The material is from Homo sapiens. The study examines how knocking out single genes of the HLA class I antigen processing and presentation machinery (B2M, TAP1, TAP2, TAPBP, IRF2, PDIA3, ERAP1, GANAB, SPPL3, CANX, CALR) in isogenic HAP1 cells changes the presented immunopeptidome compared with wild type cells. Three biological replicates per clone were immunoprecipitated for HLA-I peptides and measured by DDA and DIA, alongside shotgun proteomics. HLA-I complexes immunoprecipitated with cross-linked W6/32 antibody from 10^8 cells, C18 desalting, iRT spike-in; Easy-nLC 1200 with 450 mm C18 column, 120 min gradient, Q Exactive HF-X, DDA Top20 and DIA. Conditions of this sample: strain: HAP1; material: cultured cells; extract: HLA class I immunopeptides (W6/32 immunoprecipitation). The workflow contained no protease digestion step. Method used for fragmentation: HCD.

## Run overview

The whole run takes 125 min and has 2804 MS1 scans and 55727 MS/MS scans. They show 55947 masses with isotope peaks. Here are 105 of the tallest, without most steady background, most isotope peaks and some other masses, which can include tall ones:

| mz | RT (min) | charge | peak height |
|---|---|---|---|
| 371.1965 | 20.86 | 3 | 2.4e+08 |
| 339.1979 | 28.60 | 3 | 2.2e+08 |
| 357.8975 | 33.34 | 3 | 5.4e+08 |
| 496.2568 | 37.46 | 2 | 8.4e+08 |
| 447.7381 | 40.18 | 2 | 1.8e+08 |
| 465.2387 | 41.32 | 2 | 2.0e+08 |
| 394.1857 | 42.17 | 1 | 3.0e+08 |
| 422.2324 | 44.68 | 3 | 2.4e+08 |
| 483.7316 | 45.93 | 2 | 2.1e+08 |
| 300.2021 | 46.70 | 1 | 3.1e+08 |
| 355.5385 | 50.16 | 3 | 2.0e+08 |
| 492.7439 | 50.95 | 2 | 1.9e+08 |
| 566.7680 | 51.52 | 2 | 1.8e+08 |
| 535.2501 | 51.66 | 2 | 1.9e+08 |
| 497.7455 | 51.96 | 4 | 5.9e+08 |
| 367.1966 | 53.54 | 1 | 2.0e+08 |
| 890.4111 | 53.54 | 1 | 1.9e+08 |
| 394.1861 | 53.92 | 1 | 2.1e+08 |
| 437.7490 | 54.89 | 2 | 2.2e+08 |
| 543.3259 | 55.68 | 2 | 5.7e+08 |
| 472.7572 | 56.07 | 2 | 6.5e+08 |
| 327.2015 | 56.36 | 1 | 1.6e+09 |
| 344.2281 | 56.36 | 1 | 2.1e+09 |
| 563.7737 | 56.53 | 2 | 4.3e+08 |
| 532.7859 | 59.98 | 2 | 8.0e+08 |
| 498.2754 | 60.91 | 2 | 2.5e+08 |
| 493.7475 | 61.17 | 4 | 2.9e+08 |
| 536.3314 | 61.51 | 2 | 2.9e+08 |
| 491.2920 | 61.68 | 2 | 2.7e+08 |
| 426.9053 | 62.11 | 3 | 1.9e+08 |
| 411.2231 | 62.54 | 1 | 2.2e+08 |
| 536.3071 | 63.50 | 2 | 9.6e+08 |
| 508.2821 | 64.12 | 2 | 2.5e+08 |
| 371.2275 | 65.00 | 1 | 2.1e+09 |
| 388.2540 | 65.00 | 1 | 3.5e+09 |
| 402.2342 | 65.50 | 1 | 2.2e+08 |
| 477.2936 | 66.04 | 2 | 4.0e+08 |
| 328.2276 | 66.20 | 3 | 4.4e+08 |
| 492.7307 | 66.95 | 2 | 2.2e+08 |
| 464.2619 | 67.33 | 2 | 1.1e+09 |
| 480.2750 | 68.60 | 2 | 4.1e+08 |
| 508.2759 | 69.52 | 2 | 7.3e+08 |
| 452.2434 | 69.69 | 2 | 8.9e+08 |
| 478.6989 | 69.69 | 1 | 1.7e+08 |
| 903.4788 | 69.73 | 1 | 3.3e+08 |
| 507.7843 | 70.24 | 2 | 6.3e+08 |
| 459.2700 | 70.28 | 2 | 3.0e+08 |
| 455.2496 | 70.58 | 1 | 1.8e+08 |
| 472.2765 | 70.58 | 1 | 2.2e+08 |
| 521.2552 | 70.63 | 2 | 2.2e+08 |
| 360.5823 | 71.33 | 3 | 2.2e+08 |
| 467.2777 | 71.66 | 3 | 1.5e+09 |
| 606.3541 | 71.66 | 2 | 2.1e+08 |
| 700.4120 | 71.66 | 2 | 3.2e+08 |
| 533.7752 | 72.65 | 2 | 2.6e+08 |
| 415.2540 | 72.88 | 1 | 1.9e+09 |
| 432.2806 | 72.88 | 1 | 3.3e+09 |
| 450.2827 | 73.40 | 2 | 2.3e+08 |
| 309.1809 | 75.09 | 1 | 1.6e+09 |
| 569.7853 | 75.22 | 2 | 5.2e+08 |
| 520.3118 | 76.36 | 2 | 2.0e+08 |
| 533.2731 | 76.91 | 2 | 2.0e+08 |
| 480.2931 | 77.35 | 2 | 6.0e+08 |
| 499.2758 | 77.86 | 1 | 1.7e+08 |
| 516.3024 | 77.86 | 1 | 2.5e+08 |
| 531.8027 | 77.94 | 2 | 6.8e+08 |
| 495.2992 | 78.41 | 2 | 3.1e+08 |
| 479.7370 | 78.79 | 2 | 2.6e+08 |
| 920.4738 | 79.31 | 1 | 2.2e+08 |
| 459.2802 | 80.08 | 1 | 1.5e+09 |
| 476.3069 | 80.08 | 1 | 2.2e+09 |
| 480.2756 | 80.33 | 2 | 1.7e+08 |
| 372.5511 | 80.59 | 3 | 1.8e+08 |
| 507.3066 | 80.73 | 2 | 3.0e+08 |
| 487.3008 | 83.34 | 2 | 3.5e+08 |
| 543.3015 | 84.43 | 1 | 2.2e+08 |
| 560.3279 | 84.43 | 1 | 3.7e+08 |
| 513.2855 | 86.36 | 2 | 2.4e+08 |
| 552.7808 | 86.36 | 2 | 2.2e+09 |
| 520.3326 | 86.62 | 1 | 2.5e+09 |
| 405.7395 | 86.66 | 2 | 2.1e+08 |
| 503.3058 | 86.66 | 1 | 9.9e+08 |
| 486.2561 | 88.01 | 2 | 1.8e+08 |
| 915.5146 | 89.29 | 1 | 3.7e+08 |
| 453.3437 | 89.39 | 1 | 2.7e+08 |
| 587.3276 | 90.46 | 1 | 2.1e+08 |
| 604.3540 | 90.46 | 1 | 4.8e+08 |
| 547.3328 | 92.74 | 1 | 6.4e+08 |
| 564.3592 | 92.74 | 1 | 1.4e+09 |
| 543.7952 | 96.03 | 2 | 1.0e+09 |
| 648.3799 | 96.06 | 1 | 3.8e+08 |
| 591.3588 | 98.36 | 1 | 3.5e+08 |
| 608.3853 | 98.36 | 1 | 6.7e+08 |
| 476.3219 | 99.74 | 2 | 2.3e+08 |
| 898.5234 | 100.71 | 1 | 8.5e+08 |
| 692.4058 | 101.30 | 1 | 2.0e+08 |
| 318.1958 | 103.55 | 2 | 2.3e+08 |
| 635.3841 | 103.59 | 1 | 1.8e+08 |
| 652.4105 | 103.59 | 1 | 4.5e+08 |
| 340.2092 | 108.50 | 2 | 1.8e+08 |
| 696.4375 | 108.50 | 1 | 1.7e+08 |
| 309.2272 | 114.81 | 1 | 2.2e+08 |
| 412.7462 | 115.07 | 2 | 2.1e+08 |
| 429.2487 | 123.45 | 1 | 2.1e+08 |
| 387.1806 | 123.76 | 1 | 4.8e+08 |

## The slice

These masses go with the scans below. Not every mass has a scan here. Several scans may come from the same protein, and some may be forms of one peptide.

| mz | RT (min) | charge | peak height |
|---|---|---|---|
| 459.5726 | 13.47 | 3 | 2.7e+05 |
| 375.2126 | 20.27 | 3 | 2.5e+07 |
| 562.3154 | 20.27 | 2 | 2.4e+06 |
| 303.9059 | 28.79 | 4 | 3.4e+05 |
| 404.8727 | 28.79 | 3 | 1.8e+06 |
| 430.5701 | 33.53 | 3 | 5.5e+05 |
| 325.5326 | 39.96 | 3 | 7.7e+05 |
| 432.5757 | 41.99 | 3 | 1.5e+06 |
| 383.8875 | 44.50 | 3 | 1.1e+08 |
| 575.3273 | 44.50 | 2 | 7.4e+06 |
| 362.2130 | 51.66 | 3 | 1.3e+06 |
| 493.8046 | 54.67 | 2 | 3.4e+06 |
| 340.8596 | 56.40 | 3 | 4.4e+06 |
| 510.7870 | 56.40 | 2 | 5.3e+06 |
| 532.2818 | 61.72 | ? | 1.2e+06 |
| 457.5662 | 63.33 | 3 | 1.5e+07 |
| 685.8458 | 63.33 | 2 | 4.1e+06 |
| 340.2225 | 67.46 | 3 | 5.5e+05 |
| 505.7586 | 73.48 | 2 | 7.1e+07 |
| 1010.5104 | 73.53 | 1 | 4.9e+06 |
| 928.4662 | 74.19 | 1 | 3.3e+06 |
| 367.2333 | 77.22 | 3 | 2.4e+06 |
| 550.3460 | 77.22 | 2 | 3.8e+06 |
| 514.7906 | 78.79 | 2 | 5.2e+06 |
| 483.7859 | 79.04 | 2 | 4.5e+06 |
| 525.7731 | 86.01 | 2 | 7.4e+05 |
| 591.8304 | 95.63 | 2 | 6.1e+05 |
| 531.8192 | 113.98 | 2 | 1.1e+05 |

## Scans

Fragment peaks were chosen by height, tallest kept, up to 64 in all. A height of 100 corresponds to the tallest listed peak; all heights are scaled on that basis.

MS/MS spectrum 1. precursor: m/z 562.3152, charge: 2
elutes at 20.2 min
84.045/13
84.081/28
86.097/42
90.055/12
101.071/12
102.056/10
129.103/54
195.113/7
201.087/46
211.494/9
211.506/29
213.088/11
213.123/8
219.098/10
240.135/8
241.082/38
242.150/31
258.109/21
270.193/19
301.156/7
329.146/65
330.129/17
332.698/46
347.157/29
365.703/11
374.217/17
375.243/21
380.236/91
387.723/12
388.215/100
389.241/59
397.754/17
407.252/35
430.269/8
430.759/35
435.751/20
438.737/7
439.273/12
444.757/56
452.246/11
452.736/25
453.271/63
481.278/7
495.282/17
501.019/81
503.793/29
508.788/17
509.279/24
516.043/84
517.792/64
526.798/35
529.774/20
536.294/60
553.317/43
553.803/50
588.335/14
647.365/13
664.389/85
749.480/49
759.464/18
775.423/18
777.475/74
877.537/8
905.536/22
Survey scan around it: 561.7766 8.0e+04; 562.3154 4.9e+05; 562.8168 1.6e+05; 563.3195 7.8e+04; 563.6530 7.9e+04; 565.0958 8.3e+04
ID: RLHEKIQEA
Estimated probability: 99%
Matched peaks:
90.055  y(1)
219.098  y(2)
347.157  y(3)
588.335  y(5)
270.193  b(2)
407.252  b(3)
536.294  b(4)
664.389  b(5)
332.698  b(5)(2+)
777.475  b(6)
389.241  b(6)(2+)
905.536  b(7)
453.271  b(7)(2+)
517.792  b(8)(2+)
201.087  y(2)-18
329.146  y(3)-18
330.129  y(3)-17
647.365  b(5)-17
759.464  b(6)-18
380.236  b(6)-18(2+)
444.757  b(7)-17(2+)
508.788  b(8)-18(2+)
509.279  b(8)-17(2+)
749.480  a(6)
877.537  a(7)
553.803  parent-17(2+)
242.150  int IQ
258.109  int QE
84.045  imm E-18
84.081  imm K-17
86.097  imm L/I
101.071  imm Q
102.056  imm E

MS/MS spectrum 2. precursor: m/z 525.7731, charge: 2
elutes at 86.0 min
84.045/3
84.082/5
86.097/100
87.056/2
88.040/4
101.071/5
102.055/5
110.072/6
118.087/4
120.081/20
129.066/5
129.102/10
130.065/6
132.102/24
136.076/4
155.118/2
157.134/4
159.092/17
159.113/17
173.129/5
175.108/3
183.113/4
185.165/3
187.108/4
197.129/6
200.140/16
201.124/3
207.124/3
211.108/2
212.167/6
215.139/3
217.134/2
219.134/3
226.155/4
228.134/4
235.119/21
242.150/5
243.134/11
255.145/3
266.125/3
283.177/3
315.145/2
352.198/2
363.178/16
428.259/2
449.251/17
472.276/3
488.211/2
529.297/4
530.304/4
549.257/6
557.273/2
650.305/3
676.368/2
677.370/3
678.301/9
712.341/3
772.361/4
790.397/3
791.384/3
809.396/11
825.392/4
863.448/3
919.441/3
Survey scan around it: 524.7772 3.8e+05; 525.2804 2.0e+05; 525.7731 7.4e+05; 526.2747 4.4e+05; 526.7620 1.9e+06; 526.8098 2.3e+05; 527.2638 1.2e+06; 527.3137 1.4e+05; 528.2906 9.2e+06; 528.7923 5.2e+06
ID: GAIPHQWEL
Estimated probability: 99%
Matched peaks:
132.102  y(1)
712.341  y(5)
809.396  y(6)
129.066  b(2)
242.150  b(3)
790.397  b(7)
919.441  b(8)
243.134  y(2)-18
557.273  y(4)-18
791.384  y(6)-18
101.071  a(2)
207.124  int PH-28
235.119  int PH
266.125  int HQ
315.145  int QW
363.178  int PHQ
549.257  int PHQW
678.301  int PHQWE
84.045  imm E-18
86.097  imm L/I
102.055  imm E
110.072  imm H
159.092  imm W

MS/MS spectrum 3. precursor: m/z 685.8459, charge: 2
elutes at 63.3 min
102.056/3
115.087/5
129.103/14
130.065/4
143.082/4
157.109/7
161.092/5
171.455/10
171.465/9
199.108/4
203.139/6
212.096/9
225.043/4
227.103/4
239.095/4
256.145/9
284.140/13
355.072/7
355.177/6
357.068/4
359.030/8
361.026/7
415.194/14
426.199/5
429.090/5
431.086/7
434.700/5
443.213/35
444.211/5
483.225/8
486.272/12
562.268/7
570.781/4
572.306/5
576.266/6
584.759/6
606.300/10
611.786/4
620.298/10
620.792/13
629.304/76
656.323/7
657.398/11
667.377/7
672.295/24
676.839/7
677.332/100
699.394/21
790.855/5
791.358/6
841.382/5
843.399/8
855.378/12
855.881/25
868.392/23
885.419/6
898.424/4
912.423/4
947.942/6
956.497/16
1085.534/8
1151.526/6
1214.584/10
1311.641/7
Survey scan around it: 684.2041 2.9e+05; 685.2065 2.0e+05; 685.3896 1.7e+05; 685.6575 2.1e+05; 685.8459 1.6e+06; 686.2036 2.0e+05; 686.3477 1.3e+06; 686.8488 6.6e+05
ID: REEGAEGRPWAL
Estimated probability: 99%
Matched peaks:
203.139  y(2)
486.272  y(4)
699.394  y(6)
956.497  y(9)
1085.534  y(10)
1214.584  y(11)
415.194  b(3)
672.295  b(6)
885.419  b(8)
443.213  b(8)(2+)
620.298  b(11)(2+)
868.392  b(8)-17
434.700  b(8)-17(2+)
483.225  b(9)-17(2+)
1151.526  b(10)-17
576.266  b(10)-17(2+)
611.786  b(11)-17(2+)
676.839  parent-18(2+)
677.332  parent-17(2+)
256.145  int PW-28
284.140  int PW
355.177  int PWA
102.056  imm E

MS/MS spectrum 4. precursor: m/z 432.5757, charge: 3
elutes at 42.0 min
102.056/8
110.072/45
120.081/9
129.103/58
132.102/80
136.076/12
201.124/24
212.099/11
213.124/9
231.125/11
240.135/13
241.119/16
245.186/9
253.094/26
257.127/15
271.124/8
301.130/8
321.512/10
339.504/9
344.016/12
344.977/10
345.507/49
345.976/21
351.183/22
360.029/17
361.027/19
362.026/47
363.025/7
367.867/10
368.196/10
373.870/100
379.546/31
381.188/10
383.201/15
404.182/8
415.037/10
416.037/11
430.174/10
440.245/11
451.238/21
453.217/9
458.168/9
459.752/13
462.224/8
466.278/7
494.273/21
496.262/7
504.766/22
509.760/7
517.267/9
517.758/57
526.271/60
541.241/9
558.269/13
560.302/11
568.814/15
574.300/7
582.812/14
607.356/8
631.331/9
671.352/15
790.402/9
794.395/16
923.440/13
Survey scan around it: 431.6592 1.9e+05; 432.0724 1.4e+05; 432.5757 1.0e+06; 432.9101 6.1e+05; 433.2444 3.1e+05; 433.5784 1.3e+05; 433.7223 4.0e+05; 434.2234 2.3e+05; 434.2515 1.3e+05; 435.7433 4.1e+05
ID: KEYHIKHDIL
Estimated probability: 90%
Matched peaks:
132.102  y(1)
245.186  y(2)
558.269  b(4)
671.352  b(5)
526.271  b(8)(2+)
582.812  b(9)(2+)
607.356  y(5)-18
240.135  b(2)-18
241.119  b(2)-17
404.182  b(3)-17
541.241  b(4)-17
271.124  b(4)-17(2+)
459.752  b(7)-18(2+)
517.267  b(8)-18(2+)
517.758  b(8)-17(2+)
574.300  b(9)-17(2+)
381.188  int KHD
430.174  int EYH
494.273  int IKHD
102.056  imm E
110.072  imm H
136.076  imm Y

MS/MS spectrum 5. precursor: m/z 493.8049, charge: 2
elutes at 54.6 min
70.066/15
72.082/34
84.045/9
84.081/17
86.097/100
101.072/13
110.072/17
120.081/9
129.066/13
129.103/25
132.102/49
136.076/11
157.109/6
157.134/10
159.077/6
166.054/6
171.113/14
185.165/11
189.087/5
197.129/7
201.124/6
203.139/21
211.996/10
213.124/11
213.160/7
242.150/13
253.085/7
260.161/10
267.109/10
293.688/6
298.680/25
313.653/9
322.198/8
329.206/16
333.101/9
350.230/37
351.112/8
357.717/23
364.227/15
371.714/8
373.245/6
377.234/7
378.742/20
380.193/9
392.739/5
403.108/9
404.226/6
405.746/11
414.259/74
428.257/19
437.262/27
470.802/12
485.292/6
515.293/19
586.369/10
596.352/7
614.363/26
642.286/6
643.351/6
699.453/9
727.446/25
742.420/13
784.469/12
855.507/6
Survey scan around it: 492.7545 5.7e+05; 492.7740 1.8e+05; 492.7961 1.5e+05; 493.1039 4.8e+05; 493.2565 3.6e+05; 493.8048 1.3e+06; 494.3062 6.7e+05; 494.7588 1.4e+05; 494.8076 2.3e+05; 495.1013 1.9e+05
ID: RETKVLGAL
Estimated probability: 70%
Next best: KRLESLGAL (25%)
Matched peaks under the best match:
132.102  y(1)
203.139  y(2)
260.161  y(3)
373.245  y(4)
515.293  b(4)
614.363  b(5)
727.446  b(6)
364.227  b(6)(2+)
784.469  b(7)
392.739  b(7)(2+)
855.507  b(8)
428.257  b(8)(2+)
242.150  y(3)-18
596.352  b(5)-18
298.680  b(5)-18(2+)
586.369  a(5)
699.453  a(6)
485.292  parent-17(2+)
72.082  imm V
84.045  imm E-18
84.081  imm K-17
86.097  imm L/I

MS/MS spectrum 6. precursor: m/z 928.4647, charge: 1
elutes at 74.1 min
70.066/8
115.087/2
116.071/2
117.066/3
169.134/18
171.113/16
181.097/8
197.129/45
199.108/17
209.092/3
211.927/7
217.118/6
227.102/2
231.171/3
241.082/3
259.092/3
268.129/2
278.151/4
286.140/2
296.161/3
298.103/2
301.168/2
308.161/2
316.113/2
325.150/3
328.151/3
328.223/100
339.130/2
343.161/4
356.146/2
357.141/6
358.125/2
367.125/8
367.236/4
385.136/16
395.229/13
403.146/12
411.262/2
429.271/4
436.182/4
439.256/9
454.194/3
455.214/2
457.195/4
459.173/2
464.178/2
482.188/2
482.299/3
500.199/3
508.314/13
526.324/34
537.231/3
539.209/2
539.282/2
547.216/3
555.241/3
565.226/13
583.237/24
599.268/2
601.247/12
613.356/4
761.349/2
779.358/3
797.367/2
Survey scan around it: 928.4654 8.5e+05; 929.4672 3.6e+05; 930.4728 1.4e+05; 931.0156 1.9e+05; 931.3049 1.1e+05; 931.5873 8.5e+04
ID: EEGSPTPVL
Estimated probability: 99%
Matched peaks:
231.171  y(2)
328.223  y(3)
429.271  y(4)
526.324  y(5)
613.356  y(6)
259.092  b(2)
316.113  b(3)
403.146  b(4)
500.199  b(5)
601.247  b(6)
797.367  b(8)
411.262  y(4)-18
508.314  y(5)-18
385.136  b(4)-18
482.188  b(5)-18
583.237  b(6)-18
779.358  b(8)-18
169.134  int PV-28
171.113  int PT-28
181.097  int PT-18
197.129  int PV
199.108  int PT
268.129  int SPT-18
278.151  int PTP-18
286.140  int SPT
296.161  int PTP
343.161  int GSPT
395.229  int PTPV
70.066  imm P

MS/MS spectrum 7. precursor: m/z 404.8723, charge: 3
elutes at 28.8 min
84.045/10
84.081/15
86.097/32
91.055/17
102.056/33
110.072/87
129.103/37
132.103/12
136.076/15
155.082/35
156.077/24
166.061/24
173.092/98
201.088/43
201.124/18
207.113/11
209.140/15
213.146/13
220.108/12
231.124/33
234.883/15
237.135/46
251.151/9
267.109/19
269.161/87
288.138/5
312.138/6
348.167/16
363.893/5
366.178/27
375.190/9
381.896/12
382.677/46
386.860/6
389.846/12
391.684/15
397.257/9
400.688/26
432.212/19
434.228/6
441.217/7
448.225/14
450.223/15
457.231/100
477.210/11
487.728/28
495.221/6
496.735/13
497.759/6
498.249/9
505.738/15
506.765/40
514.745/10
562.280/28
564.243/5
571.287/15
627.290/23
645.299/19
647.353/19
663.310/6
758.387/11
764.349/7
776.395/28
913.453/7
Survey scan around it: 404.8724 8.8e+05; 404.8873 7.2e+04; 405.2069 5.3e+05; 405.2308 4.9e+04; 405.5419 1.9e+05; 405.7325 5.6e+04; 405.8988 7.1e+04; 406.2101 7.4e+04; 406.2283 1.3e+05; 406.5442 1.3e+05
ID: AEVHESYKHL
Estimated probability: 99%
Matched peaks:
132.103  y(1)
269.161  y(2)
397.257  y(3)
647.353  y(5)
776.395  y(6)
913.453  y(7)
457.231  y(7)(2+)
506.765  y(8)(2+)
571.287  y(9)(2+)
201.088  b(2)
251.151  y(2)-18
758.387  y(6)-18
448.225  y(7)-18(2+)
497.759  y(8)-18(2+)
498.249  y(8)-17(2+)
562.280  y(9)-18(2+)
173.092  a(2)
209.140  int VH-28
237.135  int VH
267.109  int HE
348.167  int EVH-18
366.178  int EVH
495.221  int EVHE
84.045  imm E-18
84.081  imm K-17
86.097  imm L/I
102.056  imm E
110.072  imm H
136.076  imm Y

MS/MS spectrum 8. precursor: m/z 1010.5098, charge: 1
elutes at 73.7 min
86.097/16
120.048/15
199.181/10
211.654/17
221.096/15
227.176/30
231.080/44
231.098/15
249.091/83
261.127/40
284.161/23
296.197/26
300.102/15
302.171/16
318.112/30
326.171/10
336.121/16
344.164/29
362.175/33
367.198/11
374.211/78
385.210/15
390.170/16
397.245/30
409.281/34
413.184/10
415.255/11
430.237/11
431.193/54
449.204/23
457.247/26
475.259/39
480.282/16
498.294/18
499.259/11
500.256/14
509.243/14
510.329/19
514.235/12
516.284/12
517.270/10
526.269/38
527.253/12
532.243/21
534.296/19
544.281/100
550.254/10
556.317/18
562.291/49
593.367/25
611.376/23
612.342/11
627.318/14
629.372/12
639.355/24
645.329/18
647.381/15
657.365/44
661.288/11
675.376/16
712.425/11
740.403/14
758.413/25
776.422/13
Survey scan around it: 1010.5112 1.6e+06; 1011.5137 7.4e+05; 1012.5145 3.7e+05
ID: LLM[+15.9949]TSLTES
Estimated probability: 99%
Matched peaks:
227.176  b(2)
374.211  b(3)
475.259  b(4)
562.291  b(5)
675.376  b(6)
776.422  b(7)
457.247  b(4)-18
498.294  b(5)-64
544.281  b(5)-18
611.376  b(6)-64
657.365  b(6)-18
712.425  b(7)-64
758.413  b(7)-18
199.181  a(2)
534.296  a(5)
647.381  a(6)
284.161  int TSL-18
302.171  int TSL
318.112  int M[+15.9949]TS-18
336.121  int M[+15.9949]TS
344.164  int LM[+15.9949]T-18
362.175  int LM[+15.9949]T
449.204  int LM[+15.9949]TS
86.097  imm L/I

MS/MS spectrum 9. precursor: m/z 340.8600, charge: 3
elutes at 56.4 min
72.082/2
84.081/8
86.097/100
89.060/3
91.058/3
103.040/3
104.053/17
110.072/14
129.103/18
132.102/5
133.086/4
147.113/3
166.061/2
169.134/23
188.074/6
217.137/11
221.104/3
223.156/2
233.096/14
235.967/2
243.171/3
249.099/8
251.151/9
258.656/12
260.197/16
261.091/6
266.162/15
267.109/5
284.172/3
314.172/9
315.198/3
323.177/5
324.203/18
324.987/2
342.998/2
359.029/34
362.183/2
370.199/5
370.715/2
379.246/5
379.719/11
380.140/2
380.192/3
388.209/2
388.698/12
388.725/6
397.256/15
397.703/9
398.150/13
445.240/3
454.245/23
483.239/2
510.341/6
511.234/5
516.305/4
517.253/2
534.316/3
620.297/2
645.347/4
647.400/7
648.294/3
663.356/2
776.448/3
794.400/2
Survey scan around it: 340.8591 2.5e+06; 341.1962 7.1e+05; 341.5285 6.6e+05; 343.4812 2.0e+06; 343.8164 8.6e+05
ID: LMEHIHKL
Estimated probability: 99%
Matched peaks:
132.102  y(1)
260.197  y(2)
397.256  y(3)
510.341  y(4)
647.400  y(5)
324.203  y(5)(2+)
776.448  y(6)
388.725  y(6)(2+)
454.245  y(7)(2+)
511.234  b(4)
445.240  b(7)(2+)
243.171  y(2)-17
379.246  y(3)-18
379.719  y(6)-18(2+)
217.137  a(2)
483.239  a(4)
223.156  int HI-28
233.096  int ME-28
249.099  int EH-18
251.151  int HI
261.091  int ME
266.162  int HK
267.109  int EH
362.183  int EHI-18
380.140  int MEH-18
380.192  int EHI
388.209  int HIH
398.150  int MEH
516.305  int HIHK
517.253  int EHIH
84.081  imm K-17
86.097  imm L/I
104.053  imm M
110.072  imm H

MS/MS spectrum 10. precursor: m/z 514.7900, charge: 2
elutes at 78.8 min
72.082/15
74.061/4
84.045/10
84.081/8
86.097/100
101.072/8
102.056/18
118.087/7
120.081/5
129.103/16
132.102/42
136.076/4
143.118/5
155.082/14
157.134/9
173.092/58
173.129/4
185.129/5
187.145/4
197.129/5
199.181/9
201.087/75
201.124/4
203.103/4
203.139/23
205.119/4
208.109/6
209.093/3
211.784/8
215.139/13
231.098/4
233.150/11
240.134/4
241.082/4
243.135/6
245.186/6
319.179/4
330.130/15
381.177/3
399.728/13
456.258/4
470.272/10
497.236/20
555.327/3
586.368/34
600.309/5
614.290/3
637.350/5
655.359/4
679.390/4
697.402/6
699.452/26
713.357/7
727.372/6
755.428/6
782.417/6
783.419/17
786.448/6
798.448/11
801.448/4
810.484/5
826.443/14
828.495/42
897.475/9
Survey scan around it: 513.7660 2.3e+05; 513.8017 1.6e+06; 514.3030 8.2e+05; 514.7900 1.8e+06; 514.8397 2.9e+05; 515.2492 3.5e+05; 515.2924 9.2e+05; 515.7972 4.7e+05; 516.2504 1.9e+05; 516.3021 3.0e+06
ID: AEELGRGIAL
Estimated probability: 99%
Matched peaks:
132.102  y(1)
203.139  y(2)
586.368  y(6)
699.452  y(7)
828.495  y(8)
201.087  b(2)
330.130  b(3)
713.357  b(7)
826.443  b(8)
897.475  b(9)
185.129  y(2)-18
810.484  y(8)-18
173.092  a(2)
798.448  a(8)
215.139  int EL-28
243.135  int EL
456.258  int ELGR
84.045  imm E-18
86.097  imm L/I
102.056  imm E

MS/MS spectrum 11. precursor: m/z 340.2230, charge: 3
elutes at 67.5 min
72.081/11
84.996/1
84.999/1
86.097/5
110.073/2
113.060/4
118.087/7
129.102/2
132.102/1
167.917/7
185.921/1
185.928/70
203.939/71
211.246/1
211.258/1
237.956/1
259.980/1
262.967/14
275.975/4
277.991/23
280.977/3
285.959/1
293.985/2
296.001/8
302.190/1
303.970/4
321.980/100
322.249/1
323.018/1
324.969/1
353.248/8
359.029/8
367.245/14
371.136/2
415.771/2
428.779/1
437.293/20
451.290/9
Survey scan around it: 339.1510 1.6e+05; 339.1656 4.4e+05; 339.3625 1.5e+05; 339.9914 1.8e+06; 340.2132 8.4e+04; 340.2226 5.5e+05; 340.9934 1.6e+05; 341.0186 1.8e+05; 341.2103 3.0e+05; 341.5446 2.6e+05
ID: RLPRPLPAV
Estimated probability: 70%
Next best: PRIRLPPGI (20%)
Matched peaks under the best match:
118.087  y(1)
367.245  b(3)
415.771  b(7)(2+)
451.290  b(8)(2+)
302.190  b(5)-17(2+)
72.081  imm V
86.097  imm L/I

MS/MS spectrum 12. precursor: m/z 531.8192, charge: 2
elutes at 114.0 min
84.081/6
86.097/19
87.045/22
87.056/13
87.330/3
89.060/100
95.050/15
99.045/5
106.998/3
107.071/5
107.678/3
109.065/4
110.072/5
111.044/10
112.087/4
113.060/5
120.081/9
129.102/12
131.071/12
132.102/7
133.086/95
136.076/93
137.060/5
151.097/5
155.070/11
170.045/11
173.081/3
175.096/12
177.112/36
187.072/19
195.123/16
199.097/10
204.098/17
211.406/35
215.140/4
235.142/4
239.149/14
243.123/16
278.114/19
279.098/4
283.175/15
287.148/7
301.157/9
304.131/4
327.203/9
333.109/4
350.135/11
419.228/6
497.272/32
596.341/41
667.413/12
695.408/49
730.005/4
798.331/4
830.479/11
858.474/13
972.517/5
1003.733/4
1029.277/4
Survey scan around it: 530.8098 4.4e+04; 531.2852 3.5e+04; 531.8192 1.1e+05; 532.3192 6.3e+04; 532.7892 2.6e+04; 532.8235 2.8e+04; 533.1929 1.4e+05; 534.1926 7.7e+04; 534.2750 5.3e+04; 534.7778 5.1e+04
ID: KLPQVEHVL
Estimated probability: 35%
Next best: something unlisted (65%)
Matched peaks:
132.102  y(1)
497.272  y(4)
596.341  y(5)
695.408  b(6)
667.413  a(6)
84.081  imm K-17
86.097  imm L/I
110.072  imm H

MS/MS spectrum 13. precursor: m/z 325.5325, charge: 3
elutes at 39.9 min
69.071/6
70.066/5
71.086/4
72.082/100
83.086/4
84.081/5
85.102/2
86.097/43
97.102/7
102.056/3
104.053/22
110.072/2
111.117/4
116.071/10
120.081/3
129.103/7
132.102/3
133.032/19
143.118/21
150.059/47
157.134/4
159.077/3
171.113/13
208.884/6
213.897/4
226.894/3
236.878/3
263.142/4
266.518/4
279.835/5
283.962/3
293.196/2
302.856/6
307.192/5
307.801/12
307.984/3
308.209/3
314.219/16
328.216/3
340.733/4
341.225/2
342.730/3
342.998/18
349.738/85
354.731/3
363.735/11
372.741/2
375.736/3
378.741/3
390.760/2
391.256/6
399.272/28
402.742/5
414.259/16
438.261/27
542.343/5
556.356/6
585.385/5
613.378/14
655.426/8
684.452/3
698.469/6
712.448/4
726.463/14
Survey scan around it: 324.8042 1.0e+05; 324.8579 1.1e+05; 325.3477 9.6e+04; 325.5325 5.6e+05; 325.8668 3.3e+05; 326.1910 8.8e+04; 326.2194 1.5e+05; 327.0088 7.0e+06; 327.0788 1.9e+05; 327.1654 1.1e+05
ID: VAVRKSAIM
Estimated probability: 65%
Next best: AVRKSAIMV (10%); something unlisted (25%)
Matched peaks under the best match:
150.059  y(1)
263.142  y(2)
402.742  y(7)(2+)
438.261  y(8)(2+)
171.113  b(2)
712.448  b(7)
143.118  a(2)
684.452  a(7)
159.077  int SA
72.082  imm V
84.081  imm K-17
86.097  imm L/I
104.053  imm M

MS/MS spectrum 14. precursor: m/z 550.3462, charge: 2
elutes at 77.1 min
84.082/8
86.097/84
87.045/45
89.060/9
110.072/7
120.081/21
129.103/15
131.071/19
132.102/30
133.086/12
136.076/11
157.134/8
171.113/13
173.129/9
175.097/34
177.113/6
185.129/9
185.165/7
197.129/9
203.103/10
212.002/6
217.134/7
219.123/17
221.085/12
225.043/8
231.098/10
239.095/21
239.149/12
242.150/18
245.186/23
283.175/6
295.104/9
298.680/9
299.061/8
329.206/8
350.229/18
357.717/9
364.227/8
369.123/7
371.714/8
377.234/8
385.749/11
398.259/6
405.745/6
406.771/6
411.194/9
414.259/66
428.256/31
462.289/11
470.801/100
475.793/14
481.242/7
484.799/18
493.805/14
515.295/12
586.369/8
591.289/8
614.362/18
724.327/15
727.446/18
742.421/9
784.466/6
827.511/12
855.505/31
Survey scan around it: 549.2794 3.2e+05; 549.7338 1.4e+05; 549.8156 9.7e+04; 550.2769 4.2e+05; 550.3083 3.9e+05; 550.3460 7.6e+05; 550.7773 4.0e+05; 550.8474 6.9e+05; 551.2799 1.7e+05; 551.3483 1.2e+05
ID: RETKVLGALL
Estimated probability: 99%
Matched peaks:
132.102  y(1)
245.186  y(2)
515.295  b(4)
614.362  b(5)
727.446  b(6)
364.227  b(6)(2+)
784.466  b(7)
855.505  b(8)
428.256  b(8)(2+)
484.799  b(9)(2+)
298.680  b(5)-18(2+)
475.793  b(9)-18(2+)
586.369  a(5)
827.511  a(8)
242.150  int LGA
84.082  imm K-17
86.097  imm L/I

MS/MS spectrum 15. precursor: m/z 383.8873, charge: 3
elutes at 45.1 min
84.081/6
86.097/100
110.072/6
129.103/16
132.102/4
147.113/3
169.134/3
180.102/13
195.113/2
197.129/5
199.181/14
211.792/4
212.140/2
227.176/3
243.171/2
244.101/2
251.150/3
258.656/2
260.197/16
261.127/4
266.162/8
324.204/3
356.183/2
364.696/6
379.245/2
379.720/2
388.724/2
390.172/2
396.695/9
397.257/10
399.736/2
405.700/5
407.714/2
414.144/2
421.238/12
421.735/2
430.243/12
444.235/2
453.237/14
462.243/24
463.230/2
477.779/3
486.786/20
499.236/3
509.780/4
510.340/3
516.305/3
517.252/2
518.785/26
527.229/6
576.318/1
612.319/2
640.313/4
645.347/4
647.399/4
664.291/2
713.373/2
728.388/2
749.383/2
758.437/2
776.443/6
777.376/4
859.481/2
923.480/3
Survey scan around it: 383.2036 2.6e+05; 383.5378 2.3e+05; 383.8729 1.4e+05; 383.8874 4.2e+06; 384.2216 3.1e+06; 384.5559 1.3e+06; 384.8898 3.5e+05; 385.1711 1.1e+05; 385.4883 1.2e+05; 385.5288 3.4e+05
Relative to scan 9, the neutral mass is about 129.08 Da heavier. Shared peaks include scan 9's y(1), y(2), y(3), y(4), y(5), y(5)(2+), y(6) and y(6)(2+). Moved by the same mass, divided by the ion's charge: scan 9's b(4) to 640.313 (b(5) here), b(7)(2+) to 509.780 (b(8)(2+) here), y(7)(2+) to 518.785 (y(8)(2+) here).
ID: ILM[+15.9949]EHIHKL
Estimated probability: 99%
Matched peaks:
132.102  y(1)
260.197  y(2)
397.257  y(3)
510.340  y(4)
647.399  y(5)
324.204  y(5)(2+)
776.443  y(6)
388.724  y(6)(2+)
923.480  y(7)
462.243  y(7)(2+)
518.785  y(8)(2+)
227.176  b(2)
640.313  b(5)
509.780  b(8)(2+)
243.171  y(2)-17
379.245  y(3)-18
758.437  y(6)-18
379.720  y(6)-18(2+)
859.481  y(7)-64
430.243  y(7)-64(2+)
453.237  y(7)-18(2+)
486.786  y(8)-64(2+)
576.318  b(5)-64
199.181  a(2)
612.319  a(5)
251.150  int HI
261.127  int LM[+15.9949]
266.162  int HK
390.172  int LM[+15.9949]E
414.144  int M[+15.9949]EH
516.305  int HIHK
517.252  int EHIH
527.229  int LM[+15.9949]EH
84.081  imm K-17
86.097  imm L/I
110.072  imm H

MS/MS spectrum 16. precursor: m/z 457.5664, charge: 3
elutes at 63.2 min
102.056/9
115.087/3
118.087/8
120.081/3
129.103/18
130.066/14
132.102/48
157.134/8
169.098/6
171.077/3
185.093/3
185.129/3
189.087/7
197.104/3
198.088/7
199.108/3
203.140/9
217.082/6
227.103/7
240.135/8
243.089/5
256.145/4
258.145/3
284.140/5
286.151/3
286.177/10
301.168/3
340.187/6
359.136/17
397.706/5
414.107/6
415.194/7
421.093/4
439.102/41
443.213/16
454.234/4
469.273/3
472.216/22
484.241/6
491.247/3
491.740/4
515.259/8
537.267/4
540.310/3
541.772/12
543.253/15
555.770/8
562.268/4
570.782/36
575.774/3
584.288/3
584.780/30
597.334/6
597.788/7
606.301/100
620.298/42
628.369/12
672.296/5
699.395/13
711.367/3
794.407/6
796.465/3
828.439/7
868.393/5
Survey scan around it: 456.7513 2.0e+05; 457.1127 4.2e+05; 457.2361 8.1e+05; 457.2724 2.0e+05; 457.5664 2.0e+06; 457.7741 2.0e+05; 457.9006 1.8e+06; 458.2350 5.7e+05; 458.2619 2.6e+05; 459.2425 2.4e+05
The same neutral mass as scan 3, at another charge and at about the same time. Shared peaks include scan 3's b(3), b(6), b(8)(2+), b(11)(2+), y(2) and y(6).
ID: REEGAEGRPWAL
Estimated probability: 99%
Matched peaks:
132.102  y(1)
203.140  y(2)
699.395  y(6)
828.439  y(7)
286.151  b(2)
415.194  b(3)
472.216  b(4)
543.253  b(5)
672.296  b(6)
443.213  b(8)(2+)
491.740  b(9)(2+)
584.780  b(10)(2+)
620.298  b(11)(2+)
185.129  y(2)-18
868.393  b(8)-17
575.774  b(10)-18(2+)
515.259  a(5)
102.056  imm E

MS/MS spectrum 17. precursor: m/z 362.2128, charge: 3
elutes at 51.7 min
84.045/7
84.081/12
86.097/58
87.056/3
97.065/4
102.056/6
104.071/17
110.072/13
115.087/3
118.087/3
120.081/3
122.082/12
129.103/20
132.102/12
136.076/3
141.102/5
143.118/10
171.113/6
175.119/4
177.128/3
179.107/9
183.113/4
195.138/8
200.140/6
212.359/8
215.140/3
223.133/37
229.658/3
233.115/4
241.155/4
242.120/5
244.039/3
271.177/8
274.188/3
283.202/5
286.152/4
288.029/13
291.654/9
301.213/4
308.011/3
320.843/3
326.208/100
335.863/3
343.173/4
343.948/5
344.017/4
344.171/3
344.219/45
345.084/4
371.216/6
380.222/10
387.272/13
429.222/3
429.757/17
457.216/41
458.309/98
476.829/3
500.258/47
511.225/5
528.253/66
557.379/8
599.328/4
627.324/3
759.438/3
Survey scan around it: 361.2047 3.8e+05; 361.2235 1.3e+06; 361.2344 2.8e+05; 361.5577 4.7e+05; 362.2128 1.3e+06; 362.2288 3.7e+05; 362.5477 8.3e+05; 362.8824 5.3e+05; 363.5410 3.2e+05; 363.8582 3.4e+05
ID: REGNAVAVRL
Estimated probability: 99%
Matched peaks:
132.102  y(1)
387.272  y(3)
458.309  y(4)
229.658  y(4)(2+)
557.379  y(5)
286.152  b(2)
343.173  b(3)
457.216  b(4)
528.253  b(5)
627.324  b(6)
271.177  y(2)-17
511.225  b(5)-17
429.222  a(4)
500.258  a(5)
599.328  a(6)
84.045  imm E-18
86.097  imm L/I
87.056  imm N
102.056  imm E

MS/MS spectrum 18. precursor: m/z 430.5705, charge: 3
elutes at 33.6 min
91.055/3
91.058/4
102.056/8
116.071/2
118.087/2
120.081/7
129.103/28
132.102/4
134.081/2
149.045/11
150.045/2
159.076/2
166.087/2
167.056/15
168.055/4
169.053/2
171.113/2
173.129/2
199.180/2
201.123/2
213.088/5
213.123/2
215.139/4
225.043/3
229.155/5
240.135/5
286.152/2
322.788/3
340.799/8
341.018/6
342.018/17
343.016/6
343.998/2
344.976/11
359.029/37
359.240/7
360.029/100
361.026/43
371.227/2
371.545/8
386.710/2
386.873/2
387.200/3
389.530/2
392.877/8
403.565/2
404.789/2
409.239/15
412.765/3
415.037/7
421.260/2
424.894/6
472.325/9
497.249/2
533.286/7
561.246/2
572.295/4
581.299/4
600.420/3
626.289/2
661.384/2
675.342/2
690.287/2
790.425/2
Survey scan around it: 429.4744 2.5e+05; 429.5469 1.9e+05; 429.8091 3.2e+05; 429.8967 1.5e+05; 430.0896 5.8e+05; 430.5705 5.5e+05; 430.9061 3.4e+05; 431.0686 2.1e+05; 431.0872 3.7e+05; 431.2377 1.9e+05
ID: KELEEKNRML
Estimated probability: 90%
Matched peaks:
132.102  y(1)
533.286  y(4)
661.384  y(5)
790.425  y(6)
581.299  y(9)(2+)
371.227  b(3)
386.710  y(6)-18(2+)
387.200  y(6)-17(2+)
572.295  y(9)-18(2+)
240.135  b(2)-18
424.894  parent-17(3+)
102.056  imm E

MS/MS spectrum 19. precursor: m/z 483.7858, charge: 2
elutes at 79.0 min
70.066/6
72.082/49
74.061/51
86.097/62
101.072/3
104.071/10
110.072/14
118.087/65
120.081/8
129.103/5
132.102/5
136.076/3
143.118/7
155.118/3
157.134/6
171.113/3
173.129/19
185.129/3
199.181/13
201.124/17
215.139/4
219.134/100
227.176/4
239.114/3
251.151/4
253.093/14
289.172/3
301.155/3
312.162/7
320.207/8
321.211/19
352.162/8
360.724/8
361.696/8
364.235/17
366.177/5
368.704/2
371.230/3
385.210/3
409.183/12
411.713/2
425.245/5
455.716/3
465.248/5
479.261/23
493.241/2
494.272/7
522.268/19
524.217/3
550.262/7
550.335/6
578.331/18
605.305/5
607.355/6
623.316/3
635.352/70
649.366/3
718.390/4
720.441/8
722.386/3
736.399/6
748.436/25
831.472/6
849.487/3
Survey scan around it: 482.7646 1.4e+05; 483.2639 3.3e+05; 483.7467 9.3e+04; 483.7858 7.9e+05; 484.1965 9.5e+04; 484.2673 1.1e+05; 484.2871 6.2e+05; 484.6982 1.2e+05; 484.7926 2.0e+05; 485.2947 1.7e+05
ID: IIHDVGITV
Estimated probability: 99%
Matched peaks:
118.087  y(1)
219.134  y(2)
227.176  b(2)
364.235  b(3)
479.261  b(4)
578.331  b(5)
635.352  b(6)
748.436  b(7)
849.487  b(8)
425.245  b(8)(2+)
201.124  y(2)-18
371.230  y(4)-18
722.386  y(7)-18
361.696  y(7)-18(2+)
831.472  b(8)-18
199.181  a(2)
550.335  a(5)
607.355  a(6)
720.441  a(7)
143.118  int GI-28
171.113  int GI
215.139  int IT
251.151  int IH
253.093  int HD
352.162  int HDV
366.177  int IHD
385.210  int DVGI
409.183  int HDVG
465.248  int IHDV
72.082  imm V
74.061  imm T
86.097  imm L/I
110.072  imm H

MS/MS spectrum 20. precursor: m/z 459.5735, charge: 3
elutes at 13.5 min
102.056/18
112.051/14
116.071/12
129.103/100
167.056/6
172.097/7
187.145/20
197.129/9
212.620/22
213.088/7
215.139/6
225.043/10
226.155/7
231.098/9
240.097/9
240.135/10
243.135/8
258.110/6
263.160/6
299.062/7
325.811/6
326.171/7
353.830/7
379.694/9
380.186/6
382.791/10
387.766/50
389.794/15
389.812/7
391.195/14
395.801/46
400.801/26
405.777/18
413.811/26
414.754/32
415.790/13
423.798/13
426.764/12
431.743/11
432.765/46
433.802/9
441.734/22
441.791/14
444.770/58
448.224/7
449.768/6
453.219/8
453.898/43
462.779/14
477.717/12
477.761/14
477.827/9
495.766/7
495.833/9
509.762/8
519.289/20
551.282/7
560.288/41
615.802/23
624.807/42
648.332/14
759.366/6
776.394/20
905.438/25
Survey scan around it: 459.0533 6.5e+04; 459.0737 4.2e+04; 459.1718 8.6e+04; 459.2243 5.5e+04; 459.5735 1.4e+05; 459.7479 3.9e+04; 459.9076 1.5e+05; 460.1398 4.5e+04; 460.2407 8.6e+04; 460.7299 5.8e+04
ID: KETIEQEKRSE
Estimated probability: 99%
Matched peaks:
391.195  y(3)
519.289  y(4)
648.332  y(5)
776.394  y(6)
905.438  y(7)
453.219  y(7)(2+)
509.762  y(8)(2+)
560.288  y(9)(2+)
624.807  y(10)(2+)
759.366  y(6)-17
379.694  y(6)-18(2+)
380.186  y(6)-17(2+)
551.282  y(9)-18(2+)
615.802  y(10)-18(2+)
240.135  b(2)-18
453.898  parent-17(3+)
102.056  imm E

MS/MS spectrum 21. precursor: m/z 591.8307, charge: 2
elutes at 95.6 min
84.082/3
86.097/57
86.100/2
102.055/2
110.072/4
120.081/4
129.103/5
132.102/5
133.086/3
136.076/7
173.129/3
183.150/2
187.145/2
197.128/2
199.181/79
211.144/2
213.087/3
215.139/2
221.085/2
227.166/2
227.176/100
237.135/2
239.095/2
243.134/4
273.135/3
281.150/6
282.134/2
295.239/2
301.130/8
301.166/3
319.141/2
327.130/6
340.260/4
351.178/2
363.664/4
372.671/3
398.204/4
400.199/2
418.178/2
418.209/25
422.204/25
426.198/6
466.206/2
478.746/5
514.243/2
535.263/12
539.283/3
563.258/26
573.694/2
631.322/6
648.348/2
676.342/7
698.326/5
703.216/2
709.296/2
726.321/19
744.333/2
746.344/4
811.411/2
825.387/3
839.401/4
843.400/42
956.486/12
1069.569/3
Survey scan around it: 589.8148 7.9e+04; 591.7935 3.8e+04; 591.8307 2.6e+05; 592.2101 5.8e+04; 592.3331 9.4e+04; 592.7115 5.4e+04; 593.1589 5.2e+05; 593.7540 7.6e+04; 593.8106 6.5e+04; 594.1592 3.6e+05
ID: ILLPDNVHYV
Estimated probability: 99%
Matched peaks:
281.150  y(2)
418.209  y(3)
631.322  y(5)
746.344  y(6)
843.400  y(7)
422.204  y(7)(2+)
956.486  y(8)
478.746  y(8)(2+)
1069.569  y(9)
227.176  b(2)
340.260  b(3)
400.199  y(3)-18
825.387  y(7)-18
199.181  a(2)
183.150  int LP-28
211.144  int LP
213.087  int PD
237.135  int VH
273.135  int HY-28
301.130  int HY
327.130  int PDN
351.178  int NVH
426.198  int PDNV
466.206  int DNVH
514.243  int NVHY
563.258  int PDNVH
726.321  int PDNVHY
86.097  imm L/I
110.072  imm H
136.076  imm Y

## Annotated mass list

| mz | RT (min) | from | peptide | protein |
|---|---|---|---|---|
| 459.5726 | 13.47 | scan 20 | KETIEQEKRSE | TMSB10 |
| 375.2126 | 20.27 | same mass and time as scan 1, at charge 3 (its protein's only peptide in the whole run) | RLHEKIQEA | SURF6 (rests on one peptide) |
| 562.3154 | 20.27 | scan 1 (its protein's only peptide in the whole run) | RLHEKIQEA | SURF6 (rests on one peptide) |
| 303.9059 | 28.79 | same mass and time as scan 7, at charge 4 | AEVHESYKHL | ACOX1 |
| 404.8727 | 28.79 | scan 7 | AEVHESYKHL | ACOX1 |
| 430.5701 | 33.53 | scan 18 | KELEEKNRML | GTF2H1 |
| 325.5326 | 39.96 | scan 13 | VAVRKSAIM (uncertain) | ACOX1, if the peptide is right |
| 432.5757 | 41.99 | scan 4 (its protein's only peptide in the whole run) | KEYHIKHDIL | KAT2B (rests on one peptide) |
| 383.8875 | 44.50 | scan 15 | ILM[+15.9949]EHIHKL | RPL19 |
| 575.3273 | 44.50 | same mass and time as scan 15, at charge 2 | ILM[+15.9949]EHIHKL | RPL19 |
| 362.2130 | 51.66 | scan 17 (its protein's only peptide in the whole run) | REGNAVAVRL | ILK (rests on one peptide) |
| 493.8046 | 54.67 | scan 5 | RETKVLGAL (uncertain) | TRAPPC5, if the peptide is right |
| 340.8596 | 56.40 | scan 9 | LMEHIHKL | RPL19 |
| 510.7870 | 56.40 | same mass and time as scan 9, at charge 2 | LMEHIHKL | RPL19 |
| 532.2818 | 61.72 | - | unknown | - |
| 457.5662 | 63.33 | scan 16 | REEGAEGRPWAL | KIF22 |
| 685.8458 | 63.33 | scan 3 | REEGAEGRPWAL | KIF22 |
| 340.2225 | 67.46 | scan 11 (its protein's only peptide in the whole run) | RLPRPLPAV (uncertain) | NAGLU, if the peptide is right (rests on one peptide) |
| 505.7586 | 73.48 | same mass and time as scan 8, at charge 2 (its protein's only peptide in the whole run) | LLM[+15.9949]TSLTES | LRRN1 (rests on one peptide) |
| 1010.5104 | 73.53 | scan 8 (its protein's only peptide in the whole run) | LLM[+15.9949]TSLTES | LRRN1 (rests on one peptide) |
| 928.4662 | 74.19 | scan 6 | EEGSPTPVL | MEN1 |
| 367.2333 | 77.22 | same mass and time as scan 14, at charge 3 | RETKVLGALL | TRAPPC5 |
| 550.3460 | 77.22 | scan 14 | RETKVLGALL | TRAPPC5 |
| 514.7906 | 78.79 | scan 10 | AEELGRGIAL | ABCB8 |
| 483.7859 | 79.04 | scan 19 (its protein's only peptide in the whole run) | IIHDVGITV | ARMCX5 (rests on one peptide) |
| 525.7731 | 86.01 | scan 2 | GAIPHQWEL | TET1 |
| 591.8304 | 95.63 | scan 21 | ILLPDNVHYV | MTREX |
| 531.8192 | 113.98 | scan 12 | KLPQVEHVL (only a guess) | MTREX, if the peptide is right |

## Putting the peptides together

- Scans 9 and 15: 2 peptides of Large ribosomal subunit protein eL19 (RPL19, P84098). These scans cover residues 137-145 of its 196 residues.